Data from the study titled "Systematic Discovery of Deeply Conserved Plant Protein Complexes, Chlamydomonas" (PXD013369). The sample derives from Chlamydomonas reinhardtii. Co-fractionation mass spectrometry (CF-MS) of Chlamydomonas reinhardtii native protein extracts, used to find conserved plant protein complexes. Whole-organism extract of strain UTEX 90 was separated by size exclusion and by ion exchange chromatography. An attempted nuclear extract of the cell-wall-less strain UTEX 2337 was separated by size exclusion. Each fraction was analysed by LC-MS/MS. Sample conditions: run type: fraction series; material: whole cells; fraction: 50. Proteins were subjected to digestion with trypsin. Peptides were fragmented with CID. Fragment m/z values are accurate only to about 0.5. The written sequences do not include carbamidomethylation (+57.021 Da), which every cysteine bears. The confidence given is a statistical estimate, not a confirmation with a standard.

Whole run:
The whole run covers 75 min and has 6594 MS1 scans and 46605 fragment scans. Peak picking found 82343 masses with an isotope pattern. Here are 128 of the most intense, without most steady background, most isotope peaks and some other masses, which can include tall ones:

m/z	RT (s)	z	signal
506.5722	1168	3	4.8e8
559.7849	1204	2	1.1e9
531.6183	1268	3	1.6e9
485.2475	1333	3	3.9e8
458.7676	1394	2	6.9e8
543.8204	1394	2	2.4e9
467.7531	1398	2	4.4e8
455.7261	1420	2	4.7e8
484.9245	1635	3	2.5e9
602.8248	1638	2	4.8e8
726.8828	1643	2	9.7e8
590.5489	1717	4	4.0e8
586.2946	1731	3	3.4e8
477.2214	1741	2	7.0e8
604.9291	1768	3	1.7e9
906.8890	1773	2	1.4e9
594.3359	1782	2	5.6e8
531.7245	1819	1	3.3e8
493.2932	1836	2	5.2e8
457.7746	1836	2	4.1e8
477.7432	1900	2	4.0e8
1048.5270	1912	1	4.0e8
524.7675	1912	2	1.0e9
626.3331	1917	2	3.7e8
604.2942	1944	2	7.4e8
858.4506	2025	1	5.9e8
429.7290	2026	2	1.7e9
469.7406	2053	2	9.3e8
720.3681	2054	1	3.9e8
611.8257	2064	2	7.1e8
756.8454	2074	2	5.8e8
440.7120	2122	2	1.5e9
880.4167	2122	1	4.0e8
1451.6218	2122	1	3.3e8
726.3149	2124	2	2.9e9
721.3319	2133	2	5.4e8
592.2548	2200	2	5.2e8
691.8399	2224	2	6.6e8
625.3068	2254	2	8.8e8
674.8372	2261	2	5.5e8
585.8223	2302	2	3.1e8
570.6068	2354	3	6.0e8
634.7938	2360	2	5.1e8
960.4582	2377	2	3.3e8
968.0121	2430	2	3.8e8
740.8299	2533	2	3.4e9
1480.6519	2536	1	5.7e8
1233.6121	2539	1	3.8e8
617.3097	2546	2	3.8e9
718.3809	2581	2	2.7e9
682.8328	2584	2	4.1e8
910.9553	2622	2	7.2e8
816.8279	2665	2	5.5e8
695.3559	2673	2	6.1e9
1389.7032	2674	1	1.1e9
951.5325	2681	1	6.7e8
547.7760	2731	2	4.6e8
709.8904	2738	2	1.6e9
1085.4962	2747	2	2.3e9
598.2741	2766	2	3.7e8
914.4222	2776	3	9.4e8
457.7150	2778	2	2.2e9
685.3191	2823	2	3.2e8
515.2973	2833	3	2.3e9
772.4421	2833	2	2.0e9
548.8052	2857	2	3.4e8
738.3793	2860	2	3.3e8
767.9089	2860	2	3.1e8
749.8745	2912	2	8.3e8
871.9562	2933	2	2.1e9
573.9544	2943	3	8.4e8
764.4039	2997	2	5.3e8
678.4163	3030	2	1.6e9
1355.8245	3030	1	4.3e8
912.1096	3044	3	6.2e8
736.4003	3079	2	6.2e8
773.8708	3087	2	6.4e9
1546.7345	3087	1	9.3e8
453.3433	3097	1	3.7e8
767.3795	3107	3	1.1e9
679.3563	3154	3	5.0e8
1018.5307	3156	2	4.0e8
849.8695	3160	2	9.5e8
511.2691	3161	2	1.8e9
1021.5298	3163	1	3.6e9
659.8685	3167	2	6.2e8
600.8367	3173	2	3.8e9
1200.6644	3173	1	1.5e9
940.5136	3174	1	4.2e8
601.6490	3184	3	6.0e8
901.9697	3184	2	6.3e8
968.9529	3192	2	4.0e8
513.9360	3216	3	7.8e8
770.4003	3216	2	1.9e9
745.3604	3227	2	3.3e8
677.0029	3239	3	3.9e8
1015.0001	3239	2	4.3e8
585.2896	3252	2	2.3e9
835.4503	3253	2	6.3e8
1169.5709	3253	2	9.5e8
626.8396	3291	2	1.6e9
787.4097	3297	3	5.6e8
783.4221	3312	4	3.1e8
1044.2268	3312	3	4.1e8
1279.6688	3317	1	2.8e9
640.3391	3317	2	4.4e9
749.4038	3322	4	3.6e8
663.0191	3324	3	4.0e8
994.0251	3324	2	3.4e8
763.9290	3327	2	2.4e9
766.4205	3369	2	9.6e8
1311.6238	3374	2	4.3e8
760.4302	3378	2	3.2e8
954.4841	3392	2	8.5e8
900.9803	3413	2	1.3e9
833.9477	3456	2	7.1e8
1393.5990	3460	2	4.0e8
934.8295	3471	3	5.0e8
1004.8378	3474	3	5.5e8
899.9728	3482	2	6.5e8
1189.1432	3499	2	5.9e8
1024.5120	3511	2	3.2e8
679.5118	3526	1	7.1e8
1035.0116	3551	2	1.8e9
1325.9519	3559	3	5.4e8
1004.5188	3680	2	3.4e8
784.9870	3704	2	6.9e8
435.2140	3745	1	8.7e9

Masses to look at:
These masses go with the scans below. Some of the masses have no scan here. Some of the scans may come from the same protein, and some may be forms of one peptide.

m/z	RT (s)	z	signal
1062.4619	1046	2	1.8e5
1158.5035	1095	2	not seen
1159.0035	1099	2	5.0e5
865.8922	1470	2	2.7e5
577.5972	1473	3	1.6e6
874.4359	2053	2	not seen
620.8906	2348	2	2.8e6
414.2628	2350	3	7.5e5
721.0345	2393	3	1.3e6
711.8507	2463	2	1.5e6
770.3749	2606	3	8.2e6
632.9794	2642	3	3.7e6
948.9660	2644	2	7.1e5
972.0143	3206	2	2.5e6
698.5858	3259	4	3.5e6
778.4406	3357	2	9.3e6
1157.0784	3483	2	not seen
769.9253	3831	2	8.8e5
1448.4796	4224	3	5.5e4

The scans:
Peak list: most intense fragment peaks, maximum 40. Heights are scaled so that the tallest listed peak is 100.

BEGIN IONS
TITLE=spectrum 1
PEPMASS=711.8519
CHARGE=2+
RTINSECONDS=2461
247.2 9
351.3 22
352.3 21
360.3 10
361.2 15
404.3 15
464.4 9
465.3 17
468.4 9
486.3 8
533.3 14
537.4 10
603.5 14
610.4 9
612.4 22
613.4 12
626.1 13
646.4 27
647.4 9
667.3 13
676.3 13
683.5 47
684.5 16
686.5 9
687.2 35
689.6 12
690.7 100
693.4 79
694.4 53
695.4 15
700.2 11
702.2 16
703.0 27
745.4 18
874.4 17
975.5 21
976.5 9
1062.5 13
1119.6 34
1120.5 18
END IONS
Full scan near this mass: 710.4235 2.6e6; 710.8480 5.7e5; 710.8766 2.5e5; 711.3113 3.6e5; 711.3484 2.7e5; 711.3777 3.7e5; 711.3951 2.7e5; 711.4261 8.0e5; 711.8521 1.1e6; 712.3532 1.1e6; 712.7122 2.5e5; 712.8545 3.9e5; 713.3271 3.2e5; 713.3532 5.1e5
Candidate sequences:
1. FGVGSTEVLECPK, firm, 99%
Protein: Circadian RNA-binding protein CHLAMY 1 subunit C1 (Q6RBZ1)
Fragment assignments:
- 361.2: b4
- 404.3: y3
- 533.3: y4
- 646.4: y5
- 647.4: y5+i
- 703.0: prec-H2O^2
- 745.4: y6
- 874.4: y7
- 975.5: y8
- 976.5: y8+i
- 1062.5: y9
- 1119.6: y10
- 1120.5: y10+i

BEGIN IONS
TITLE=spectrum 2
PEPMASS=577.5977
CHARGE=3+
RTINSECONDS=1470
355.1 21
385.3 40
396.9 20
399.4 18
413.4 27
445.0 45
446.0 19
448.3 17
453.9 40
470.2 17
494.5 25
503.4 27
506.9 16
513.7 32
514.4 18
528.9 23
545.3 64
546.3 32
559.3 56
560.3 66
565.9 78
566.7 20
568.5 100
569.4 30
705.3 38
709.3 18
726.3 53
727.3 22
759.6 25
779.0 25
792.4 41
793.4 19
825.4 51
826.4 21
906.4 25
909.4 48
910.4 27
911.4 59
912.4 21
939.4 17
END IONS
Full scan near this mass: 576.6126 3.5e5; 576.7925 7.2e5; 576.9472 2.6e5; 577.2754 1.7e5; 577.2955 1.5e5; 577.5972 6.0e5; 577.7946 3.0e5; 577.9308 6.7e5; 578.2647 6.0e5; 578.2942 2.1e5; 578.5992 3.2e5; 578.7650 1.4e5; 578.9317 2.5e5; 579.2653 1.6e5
Candidate sequences:
1. MGEHTAVVNSCCPLR, firm, 99%
Protein: Uncharacterized protein (CHLRE_06g255400v5, A0A2K3DMA3)
Fragment assignments:
- 385.3: y3
- 396.9: y6^2
- 413.4: b8^2
- 453.9: y7^2
- 470.2: b9^2
- 503.4: y8^2
- 513.7: b10^2
- 545.3: y4
- 705.3: y5
- 726.3: b7
- 727.3: b7+i
- 779.0: b14^2
- 792.4: y6
- 793.4: y6+i
- 825.4: b8
- 826.4: b8+i
- 906.4: y7
- 939.4: b9

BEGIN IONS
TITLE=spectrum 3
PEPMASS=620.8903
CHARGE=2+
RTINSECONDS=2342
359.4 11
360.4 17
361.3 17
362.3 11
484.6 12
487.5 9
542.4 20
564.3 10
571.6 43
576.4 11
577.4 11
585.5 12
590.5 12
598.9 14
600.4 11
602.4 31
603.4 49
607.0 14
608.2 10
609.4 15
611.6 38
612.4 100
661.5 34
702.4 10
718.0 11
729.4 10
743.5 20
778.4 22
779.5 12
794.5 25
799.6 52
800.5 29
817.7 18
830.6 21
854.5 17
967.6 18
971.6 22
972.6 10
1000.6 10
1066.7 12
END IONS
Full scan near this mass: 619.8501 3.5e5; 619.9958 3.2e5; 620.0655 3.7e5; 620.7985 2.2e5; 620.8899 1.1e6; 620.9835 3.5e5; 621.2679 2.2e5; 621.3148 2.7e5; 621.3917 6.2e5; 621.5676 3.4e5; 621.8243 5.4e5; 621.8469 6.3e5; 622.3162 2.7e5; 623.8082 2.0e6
Candidate sequences:
1. LRVEATALLVR, firm, 99%
Protein: Uncharacterized protein (CHLRE_02g092451v5, A0A2K3E184)
Fragment assignments:
- 571.6: y5
- 611.6: prec-H2O^2
- 743.5: y7
- 854.5: b8
- 967.6: b9
- 971.6: y9
- 972.6: y9+i
- 1066.7: b10

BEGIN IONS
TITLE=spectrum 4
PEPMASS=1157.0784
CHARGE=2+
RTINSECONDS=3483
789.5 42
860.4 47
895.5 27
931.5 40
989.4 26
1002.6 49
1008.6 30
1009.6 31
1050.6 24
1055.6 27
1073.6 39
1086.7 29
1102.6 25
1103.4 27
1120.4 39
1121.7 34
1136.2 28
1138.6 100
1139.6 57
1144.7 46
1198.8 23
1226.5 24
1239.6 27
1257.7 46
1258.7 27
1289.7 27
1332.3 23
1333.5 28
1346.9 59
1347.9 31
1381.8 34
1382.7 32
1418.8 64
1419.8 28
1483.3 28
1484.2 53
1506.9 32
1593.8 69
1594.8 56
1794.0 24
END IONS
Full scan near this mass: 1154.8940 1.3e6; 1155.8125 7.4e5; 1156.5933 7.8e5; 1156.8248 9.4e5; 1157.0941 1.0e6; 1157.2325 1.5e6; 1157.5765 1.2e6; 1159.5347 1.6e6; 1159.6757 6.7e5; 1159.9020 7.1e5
Candidate sequences:
1. DAVGEVGEGAAVLAAAAAGEEEVAR via the M+1 peak, good, 90%
Protein: EF-hand domain-containing protein (CHLRE_13g562800v5, A0A2K3CZ36)
Fragment assignments:
- 789.5: y7
- 860.4: y8
- 931.5: y9
- 1002.6: y10
- 1055.6: b12
- 1073.6: y11
- 1144.7: y12
- 1239.6: b14
- 1257.7: y13
- 1258.7: y13+i
- 1381.8: b16
- 1382.7: b16+i

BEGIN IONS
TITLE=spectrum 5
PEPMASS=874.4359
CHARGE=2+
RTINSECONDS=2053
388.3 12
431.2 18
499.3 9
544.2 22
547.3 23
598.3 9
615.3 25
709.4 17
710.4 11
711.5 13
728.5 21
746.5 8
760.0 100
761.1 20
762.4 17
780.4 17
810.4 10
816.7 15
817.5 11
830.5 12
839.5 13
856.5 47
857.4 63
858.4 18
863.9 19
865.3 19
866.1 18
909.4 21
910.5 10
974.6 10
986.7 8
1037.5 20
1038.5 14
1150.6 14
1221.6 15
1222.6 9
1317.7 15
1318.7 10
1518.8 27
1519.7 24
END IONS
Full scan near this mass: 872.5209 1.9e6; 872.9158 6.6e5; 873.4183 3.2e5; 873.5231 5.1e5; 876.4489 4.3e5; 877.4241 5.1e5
Candidate sequences:
1. TKPAEALQEAYDAGQR, firm, 99%
Protein: Pyridoxal phosphate homeostasis protein (CHLRE_01g010848v5, A0A2K3E5D8)
Fragment assignments:
- 431.2: y4
- 499.3: a5
- 598.3: b6
- 709.4: y6
- 711.5: b7
- 760.0: y14^2
- 762.4: y7-H2O
- 780.4: y7
- 839.5: b8
- 865.3: prec-H2O^2
- 909.4: y8
- 910.5: y8+i
- 1037.5: y9
- 1038.5: y9+i
- 1150.6: y10
- 1221.6: y11
- 1222.6: y11+i
- 1317.7: b12
- 1318.7: b12+i
- 1518.8: y14
- 1519.7: y14+i

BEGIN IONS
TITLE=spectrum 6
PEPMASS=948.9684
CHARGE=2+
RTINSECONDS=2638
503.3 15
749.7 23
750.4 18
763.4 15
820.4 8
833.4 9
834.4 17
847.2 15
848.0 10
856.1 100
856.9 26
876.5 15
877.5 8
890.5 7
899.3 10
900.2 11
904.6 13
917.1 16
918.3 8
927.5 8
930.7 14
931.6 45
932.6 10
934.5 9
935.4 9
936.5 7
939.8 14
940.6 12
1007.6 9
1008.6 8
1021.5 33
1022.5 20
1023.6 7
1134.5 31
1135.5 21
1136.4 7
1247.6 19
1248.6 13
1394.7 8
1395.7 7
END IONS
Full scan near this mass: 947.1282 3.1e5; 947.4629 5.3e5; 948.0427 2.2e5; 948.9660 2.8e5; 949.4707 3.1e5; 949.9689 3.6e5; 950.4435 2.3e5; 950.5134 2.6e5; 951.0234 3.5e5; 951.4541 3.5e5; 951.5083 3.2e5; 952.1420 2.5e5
Candidate sequences:
1. VSPDGGHLLSNAMDNTLR, firm, 99%
Protein: Uncharacterized protein (CHLRE_06g255400v5, A0A2K3DMA3)
Fragment assignments:
- 503.3: y4
- 763.4: b8
- 820.4: y7
- 856.1: y16^2
- 876.5: b9
- 877.5: b9+i
- 890.5: y17-H2O^2
- 934.5: y8
- 939.8: prec-H2O^2
- 1021.5: y9
- 1022.5: y9+i
- 1134.5: y10
- 1135.5: y10+i
- 1247.6: y11
- 1248.6: y11+i
- 1394.7: b14
- 1395.7: b14+i

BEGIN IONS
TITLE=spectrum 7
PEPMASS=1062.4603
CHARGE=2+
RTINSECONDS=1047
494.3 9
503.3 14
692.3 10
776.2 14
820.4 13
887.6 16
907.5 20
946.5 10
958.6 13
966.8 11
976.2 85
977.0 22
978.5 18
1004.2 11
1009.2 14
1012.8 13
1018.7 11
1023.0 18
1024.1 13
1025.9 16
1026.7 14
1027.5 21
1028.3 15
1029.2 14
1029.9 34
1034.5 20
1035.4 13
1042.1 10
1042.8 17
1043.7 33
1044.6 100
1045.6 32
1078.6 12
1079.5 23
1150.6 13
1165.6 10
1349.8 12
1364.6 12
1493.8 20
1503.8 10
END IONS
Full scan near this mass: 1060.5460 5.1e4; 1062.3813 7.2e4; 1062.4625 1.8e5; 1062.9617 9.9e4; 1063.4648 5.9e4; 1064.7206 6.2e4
Candidate sequences:
1. ADGGDGSAGSGAAATASGASAGSNTR, good, 90%
Protein: Vacuolar ATPase assembly protein VMA22 (CHLRE_08g363800v5, A0A2K3DGR6)
Fragment assignments:
- 692.3: y7
- 820.4: y9
- 907.5: y10
- 978.5: y11
- 1027.5: b14-H2O
- 1028.3: b14-H2O+i
- 1079.5: y12
- 1150.6: y13
- 1493.8: y18

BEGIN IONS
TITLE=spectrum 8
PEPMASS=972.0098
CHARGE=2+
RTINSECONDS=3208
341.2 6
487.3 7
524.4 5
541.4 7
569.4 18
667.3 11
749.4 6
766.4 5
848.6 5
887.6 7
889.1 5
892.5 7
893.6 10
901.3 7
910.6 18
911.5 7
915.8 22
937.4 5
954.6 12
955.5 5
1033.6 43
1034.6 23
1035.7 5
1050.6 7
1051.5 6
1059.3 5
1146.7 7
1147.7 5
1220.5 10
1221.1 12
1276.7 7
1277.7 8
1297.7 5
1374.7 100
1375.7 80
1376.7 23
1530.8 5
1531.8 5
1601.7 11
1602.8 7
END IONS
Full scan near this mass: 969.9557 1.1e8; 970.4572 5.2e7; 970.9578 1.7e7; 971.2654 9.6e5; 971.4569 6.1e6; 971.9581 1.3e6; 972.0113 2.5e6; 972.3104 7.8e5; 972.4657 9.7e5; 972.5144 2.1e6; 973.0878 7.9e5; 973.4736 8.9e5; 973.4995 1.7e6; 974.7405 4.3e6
Candidate sequences:
1. AVLEGVPNLAMVETVDSAK, good, 85%
2. something unlisted, speculative, 15%
Protein: Pyridoxal phosphate homeostasis protein (CHLRE_01g010848v5, A0A2K3E5D8)
Fragment assignments:
- 541.4: a6
- 569.4: b6
- 749.4: y7
- 848.6: y8
- 893.6: b9
- 1033.6: y10-NH3
- 1034.6: y10-NH3+i
- 1050.6: y10
- 1146.7: y11-NH3
- 1147.7: y11-NH3+i
- 1277.7: y12
- 1374.7: y13
- 1375.7: y13+i
- 1530.8: y15
- 1531.8: y15+i

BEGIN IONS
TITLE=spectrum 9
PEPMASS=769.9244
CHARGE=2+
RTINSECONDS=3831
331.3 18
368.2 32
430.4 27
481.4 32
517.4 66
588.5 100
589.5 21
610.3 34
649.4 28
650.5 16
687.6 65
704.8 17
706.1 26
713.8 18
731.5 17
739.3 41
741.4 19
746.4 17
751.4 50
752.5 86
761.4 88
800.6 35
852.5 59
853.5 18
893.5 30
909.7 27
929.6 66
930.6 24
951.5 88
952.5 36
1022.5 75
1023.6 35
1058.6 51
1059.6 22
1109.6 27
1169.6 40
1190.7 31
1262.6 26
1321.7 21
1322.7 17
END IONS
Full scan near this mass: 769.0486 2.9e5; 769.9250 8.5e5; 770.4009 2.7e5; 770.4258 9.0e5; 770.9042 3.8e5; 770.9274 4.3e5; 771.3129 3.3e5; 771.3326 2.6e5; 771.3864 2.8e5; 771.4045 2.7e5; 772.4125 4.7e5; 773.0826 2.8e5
Candidate sequences:
1. [-17.0265]-QQQLEELVASVIAK, firm, 99%
Protein: Uncharacterized protein (CHLRE_02g092451v5, A0A2K3E184)
Fragment assignments:
- 331.3: y3
- 368.2: b3
- 430.4: y4
- 481.4: b4
- 517.4: y5
- 588.5: y6
- 589.5: y6+i
- 610.3: b5
- 687.6: y7
- 739.3: b6
- 800.6: y8
- 852.5: b7
- 853.5: b7+i
- 929.6: y9
- 930.6: y9+i
- 951.5: b8
- 952.5: b8+i
- 1022.5: b9
- 1023.6: b9+i
- 1058.6: y10
- 1059.6: y10+i
- 1109.6: b10
- 1190.7: b11-H2O
- 1321.7: b12
- 1322.7: b12+i

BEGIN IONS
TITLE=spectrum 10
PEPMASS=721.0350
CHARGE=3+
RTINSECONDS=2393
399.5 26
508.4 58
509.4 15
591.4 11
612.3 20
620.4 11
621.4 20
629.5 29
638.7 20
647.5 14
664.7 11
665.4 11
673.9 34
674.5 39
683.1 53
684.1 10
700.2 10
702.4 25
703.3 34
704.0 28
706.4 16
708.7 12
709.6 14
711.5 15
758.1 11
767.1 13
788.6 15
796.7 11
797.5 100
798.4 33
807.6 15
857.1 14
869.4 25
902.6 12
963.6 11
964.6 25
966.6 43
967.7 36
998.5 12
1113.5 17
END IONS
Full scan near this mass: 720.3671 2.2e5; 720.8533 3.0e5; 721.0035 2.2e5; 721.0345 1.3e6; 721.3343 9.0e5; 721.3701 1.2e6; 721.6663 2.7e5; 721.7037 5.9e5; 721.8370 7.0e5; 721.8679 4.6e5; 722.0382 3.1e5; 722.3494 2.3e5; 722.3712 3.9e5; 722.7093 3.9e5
Candidate sequences:
1. QVLDLISGHGSDAAPAPGEAQK, good, 90%
Protein: Circadian RNA-binding protein CHLAMY 1 subunit C1 (Q6RBZ1)
Fragment assignments:
- 399.5: y8^2
- 612.3: y6-NH3 or b12^2
- 629.5: y6
- 647.5: b13^2
- 673.9: b14-H2O^2
- 683.1: b14^2
- 700.2: y7
- 758.1: b16-H2O^2
- 767.1: b16^2
- 797.5: y8
- 798.4: y8+i
- 963.6: b9

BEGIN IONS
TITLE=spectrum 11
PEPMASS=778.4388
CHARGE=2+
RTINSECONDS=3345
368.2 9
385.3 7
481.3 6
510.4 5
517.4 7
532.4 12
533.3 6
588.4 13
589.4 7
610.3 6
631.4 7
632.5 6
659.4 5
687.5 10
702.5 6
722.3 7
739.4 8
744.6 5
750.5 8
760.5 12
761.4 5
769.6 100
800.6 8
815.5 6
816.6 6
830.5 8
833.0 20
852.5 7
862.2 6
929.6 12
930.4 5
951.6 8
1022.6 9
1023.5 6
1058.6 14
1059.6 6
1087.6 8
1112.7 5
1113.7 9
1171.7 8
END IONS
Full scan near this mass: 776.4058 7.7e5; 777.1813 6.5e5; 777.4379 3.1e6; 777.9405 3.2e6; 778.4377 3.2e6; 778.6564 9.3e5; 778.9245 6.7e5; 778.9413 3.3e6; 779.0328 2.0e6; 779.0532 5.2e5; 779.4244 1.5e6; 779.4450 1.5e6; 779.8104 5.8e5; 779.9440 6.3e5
Compared with scan 9, this peptide measures about 17.03 Da heavier. The peaks in common include that scan's y5, y6, y7, y8, y9 and y10. Shifted by that mass: scan 9's b3 to 385.3.
Candidate sequences:
1. QQQLEELVASVIAK, firm, 99%
Protein: Uncharacterized protein (CHLRE_02g092451v5, A0A2K3E184)
Fragment assignments:
- 368.2: b3-NH3
- 385.3: b3
- 481.3: b4-NH3
- 517.4: y5
- 588.4: y6
- 610.3: b5-NH3
- 687.5: y7
- 739.4: b6-NH3
- 769.6: prec-H2O^2
- 800.6: y8
- 852.5: b7-NH3
- 929.6: y9
- 930.4: y9+i
- 951.6: b8-NH3
- 1022.6: b9-NH3
- 1023.5: b9-NH3+i
- 1058.6: y10
- 1059.6: y10+i
- 1171.7: y11

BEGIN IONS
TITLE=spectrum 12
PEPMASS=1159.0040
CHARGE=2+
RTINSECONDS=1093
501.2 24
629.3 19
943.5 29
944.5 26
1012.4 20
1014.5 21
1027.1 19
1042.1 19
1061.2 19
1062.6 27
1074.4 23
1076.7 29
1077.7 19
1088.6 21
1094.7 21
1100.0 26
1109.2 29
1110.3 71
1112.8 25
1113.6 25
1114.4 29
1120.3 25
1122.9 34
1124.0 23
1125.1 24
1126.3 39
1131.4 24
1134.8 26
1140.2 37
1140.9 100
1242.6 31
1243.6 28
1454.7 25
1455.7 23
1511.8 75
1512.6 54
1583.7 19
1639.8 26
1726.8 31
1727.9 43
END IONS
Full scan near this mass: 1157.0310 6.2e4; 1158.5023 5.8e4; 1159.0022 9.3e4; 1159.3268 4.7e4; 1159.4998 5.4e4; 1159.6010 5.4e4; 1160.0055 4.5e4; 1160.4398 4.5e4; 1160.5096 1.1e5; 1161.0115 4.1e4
Candidate sequences:
1. GTSATGDSGAGPDGGNAGGEAGAGPEAK via the M+1 peak, good, 90%
Protein: Vacuolar ATPase assembly protein VMA22 (CHLRE_08g363800v5, A0A2K3DGR6)
Fragment assignments:
- 501.2: y5
- 629.3: y7
- 943.5: y11
- 1014.5: y12
- 1027.1: y25-H2O^2
- 1074.4: b13
- 1113.6: b14-H2O
- 1131.4: b14
- 1242.6: y15
- 1243.6: y15+i
- 1454.7: y17
- 1455.7: y17+i
- 1511.8: y18
- 1639.8: y20
- 1726.8: y21

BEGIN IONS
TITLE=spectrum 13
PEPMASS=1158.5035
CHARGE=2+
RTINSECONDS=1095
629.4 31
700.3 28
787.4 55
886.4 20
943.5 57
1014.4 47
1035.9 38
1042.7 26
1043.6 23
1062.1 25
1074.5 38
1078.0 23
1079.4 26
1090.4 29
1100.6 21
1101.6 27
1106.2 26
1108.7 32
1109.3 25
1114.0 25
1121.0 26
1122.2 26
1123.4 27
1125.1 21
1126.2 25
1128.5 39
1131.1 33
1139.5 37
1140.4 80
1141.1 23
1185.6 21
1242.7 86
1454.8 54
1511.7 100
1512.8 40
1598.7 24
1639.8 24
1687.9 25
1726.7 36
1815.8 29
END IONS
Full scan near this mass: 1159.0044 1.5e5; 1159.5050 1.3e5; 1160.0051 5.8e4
Candidate sequences:
1. GTSATGDSGAGPDGGNAGGEAGAGPEAK, firm, 99%
Protein: Vacuolar ATPase assembly protein VMA22 (CHLRE_08g363800v5, A0A2K3DGR6)
Fragment assignments:
- 629.4: y7
- 700.3: y8
- 787.4: b10-H2O
- 886.4: y10
- 943.5: y11
- 1014.4: y12
- 1035.9: y25^2
- 1074.5: b13
- 1079.4: y26^2
- 1121.0: y27-H2O^2
- 1128.5: y13
- 1185.6: y14
- 1242.7: y15
- 1454.8: y17
- 1511.7: y18
- 1512.8: y18+i
- 1598.7: b20-H2O
- 1639.8: y20
- 1687.9: b21
- 1726.7: y21
- 1815.8: b23

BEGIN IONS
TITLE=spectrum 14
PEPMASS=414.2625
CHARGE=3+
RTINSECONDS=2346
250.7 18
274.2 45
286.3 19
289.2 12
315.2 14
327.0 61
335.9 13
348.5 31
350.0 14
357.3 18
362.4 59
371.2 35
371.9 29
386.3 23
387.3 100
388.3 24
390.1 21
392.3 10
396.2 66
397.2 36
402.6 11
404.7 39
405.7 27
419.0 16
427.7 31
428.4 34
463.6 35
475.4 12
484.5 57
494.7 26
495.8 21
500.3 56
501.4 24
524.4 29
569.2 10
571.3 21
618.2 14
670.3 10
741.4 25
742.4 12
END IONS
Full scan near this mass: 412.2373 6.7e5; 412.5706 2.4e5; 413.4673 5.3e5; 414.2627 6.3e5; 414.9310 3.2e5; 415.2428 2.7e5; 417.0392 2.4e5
Candidate sequences:
1. LRVEATALLVR, firm, 99%
Protein: Uncharacterized protein (CHLRE_02g092451v5, A0A2K3E184)
Fragment assignments:
- 250.7: y4^2
- 274.2: y2
- 286.3: y5^2
- 335.9: b6^2
- 371.2: b7^2
- 387.3: y3
- 388.3: y3+i
- 427.7: b8^2
- 475.4: b9-H2O^2
- 484.5: b9^2
- 500.3: y4
- 501.4: y4+i
- 569.2: b5
- 571.3: y5
- 670.3: b6
- 741.4: b7
- 742.4: b7+i

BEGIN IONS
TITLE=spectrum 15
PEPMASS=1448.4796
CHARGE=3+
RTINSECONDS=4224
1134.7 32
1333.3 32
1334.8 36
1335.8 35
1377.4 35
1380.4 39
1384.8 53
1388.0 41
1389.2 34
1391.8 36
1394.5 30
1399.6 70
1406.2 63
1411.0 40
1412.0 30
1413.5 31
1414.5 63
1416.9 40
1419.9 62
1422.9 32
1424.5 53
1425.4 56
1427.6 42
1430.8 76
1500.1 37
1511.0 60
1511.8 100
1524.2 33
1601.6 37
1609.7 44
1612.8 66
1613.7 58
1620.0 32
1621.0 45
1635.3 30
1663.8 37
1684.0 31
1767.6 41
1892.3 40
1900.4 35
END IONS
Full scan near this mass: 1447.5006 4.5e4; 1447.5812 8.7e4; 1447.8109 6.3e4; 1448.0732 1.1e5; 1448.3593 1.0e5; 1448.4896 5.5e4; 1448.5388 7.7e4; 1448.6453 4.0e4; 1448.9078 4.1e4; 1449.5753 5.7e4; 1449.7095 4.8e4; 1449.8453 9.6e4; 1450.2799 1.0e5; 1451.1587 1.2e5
Candidate sequences: none found

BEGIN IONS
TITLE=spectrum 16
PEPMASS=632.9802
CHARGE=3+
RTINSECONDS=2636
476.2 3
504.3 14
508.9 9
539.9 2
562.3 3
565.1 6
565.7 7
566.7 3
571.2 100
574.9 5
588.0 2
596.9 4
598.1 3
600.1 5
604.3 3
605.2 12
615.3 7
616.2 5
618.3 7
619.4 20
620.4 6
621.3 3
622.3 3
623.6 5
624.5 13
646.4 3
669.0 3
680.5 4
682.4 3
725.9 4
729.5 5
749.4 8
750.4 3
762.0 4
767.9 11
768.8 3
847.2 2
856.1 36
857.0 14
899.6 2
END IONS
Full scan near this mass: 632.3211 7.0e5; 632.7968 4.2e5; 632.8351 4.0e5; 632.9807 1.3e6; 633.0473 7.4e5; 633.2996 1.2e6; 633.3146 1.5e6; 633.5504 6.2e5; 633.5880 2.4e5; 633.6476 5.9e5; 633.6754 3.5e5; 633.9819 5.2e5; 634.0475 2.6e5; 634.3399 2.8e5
Candidate sequences:
1. VSPDGGHLLSNAMDNTLR, good, 90%
Protein: Uncharacterized protein (CHLRE_06g255400v5, A0A2K3DMA3)
Fragment assignments:
- 571.2: y16^3
- 618.3: y5
- 624.5: y11^2
- 749.4: y6
- 750.4: y6+i
- 856.1: y16^2

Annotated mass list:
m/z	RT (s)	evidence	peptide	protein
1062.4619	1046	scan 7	ADGGDGSAGSGAAATASGASAGSNTR	Vacuolar ATPase assembly protein VMA22 (A0A2K3DGR6)
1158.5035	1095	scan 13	GTSATGDSGAGPDGGNAGGEAGAGPEAK	Vacuolar ATPase assembly protein VMA22 (A0A2K3DGR6)
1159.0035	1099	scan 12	GTSATGDSGAGPDGGNAGGEAGAGPEAK via the M+1 peak	Vacuolar ATPase assembly protein VMA22 (A0A2K3DGR6)
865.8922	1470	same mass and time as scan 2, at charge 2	MGEHTAVVNSCCPLR	Uncharacterized protein (A0A2K3DMA3)
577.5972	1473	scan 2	MGEHTAVVNSCCPLR	Uncharacterized protein (A0A2K3DMA3)
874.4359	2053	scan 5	TKPAEALQEAYDAGQR	Pyridoxal phosphate homeostasis protein (A0A2K3E5D8)
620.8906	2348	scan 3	LRVEATALLVR	Uncharacterized protein (A0A2K3E184)
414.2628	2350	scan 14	LRVEATALLVR	Uncharacterized protein (A0A2K3E184)
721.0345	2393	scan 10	QVLDLISGHGSDAAPAPGEAQK	Circadian RNA-binding protein CHLAMY 1 subunit C1 (Q6RBZ1)
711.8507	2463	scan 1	FGVGSTEVLECPK	Circadian RNA-binding protein CHLAMY 1 subunit C1 (Q6RBZ1)
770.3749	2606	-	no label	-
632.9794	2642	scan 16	VSPDGGHLLSNAMDNTLR	Uncharacterized protein (A0A2K3DMA3)
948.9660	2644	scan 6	VSPDGGHLLSNAMDNTLR	Uncharacterized protein (A0A2K3DMA3)
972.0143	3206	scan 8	AVLEGVPNLAMVETVDSAK	Pyridoxal phosphate homeostasis protein (A0A2K3E5D8)
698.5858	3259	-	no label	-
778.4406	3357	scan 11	QQQLEELVASVIAK	Uncharacterized protein (A0A2K3E184)
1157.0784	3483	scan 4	DAVGEVGEGAAVLAAAAAGEEEVAR via the M+1 peak	EF-hand domain-containing protein (A0A2K3CZ36)
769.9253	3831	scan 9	[-17.0265]-QQQLEELVASVIAK	Uncharacterized protein (A0A2K3E184)
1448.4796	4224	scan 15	no label	-

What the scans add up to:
- Scans 1 and 10: 2 peptides of Circadian RNA-binding protein CHLAMY 1 subunit C1 (Q6RBZ1). These scans cover residues 159-180 and 259-271 of its 488 residues.
- Scans 2, 6 and 16: 2 peptides of Uncharacterized protein (CHLRE_06g255400v5, A0A2K3DMA3). These scans cover residues 146-160 and 247-264 of its 362 residues.
- Scans 3, 9, 11 and 14: 2 peptides of Uncharacterized protein (CHLRE_02g092451v5, A0A2K3E184). These scans cover residues 86-110 of its 118 residues.
- Scans 5 and 8: 2 peptides of Pyridoxal phosphate homeostasis protein (CHLRE_01g010848v5, A0A2K3E5D8). These scans cover residues 38-53 and 89-107 of its 248 residues.
- Scans 7, 12 and 13: 2 peptides of Vacuolar ATPase assembly protein VMA22 (CHLRE_08g363800v5, A0A2K3DGR6). These scans cover residues 137-162 and 228-255 of its 316 residues.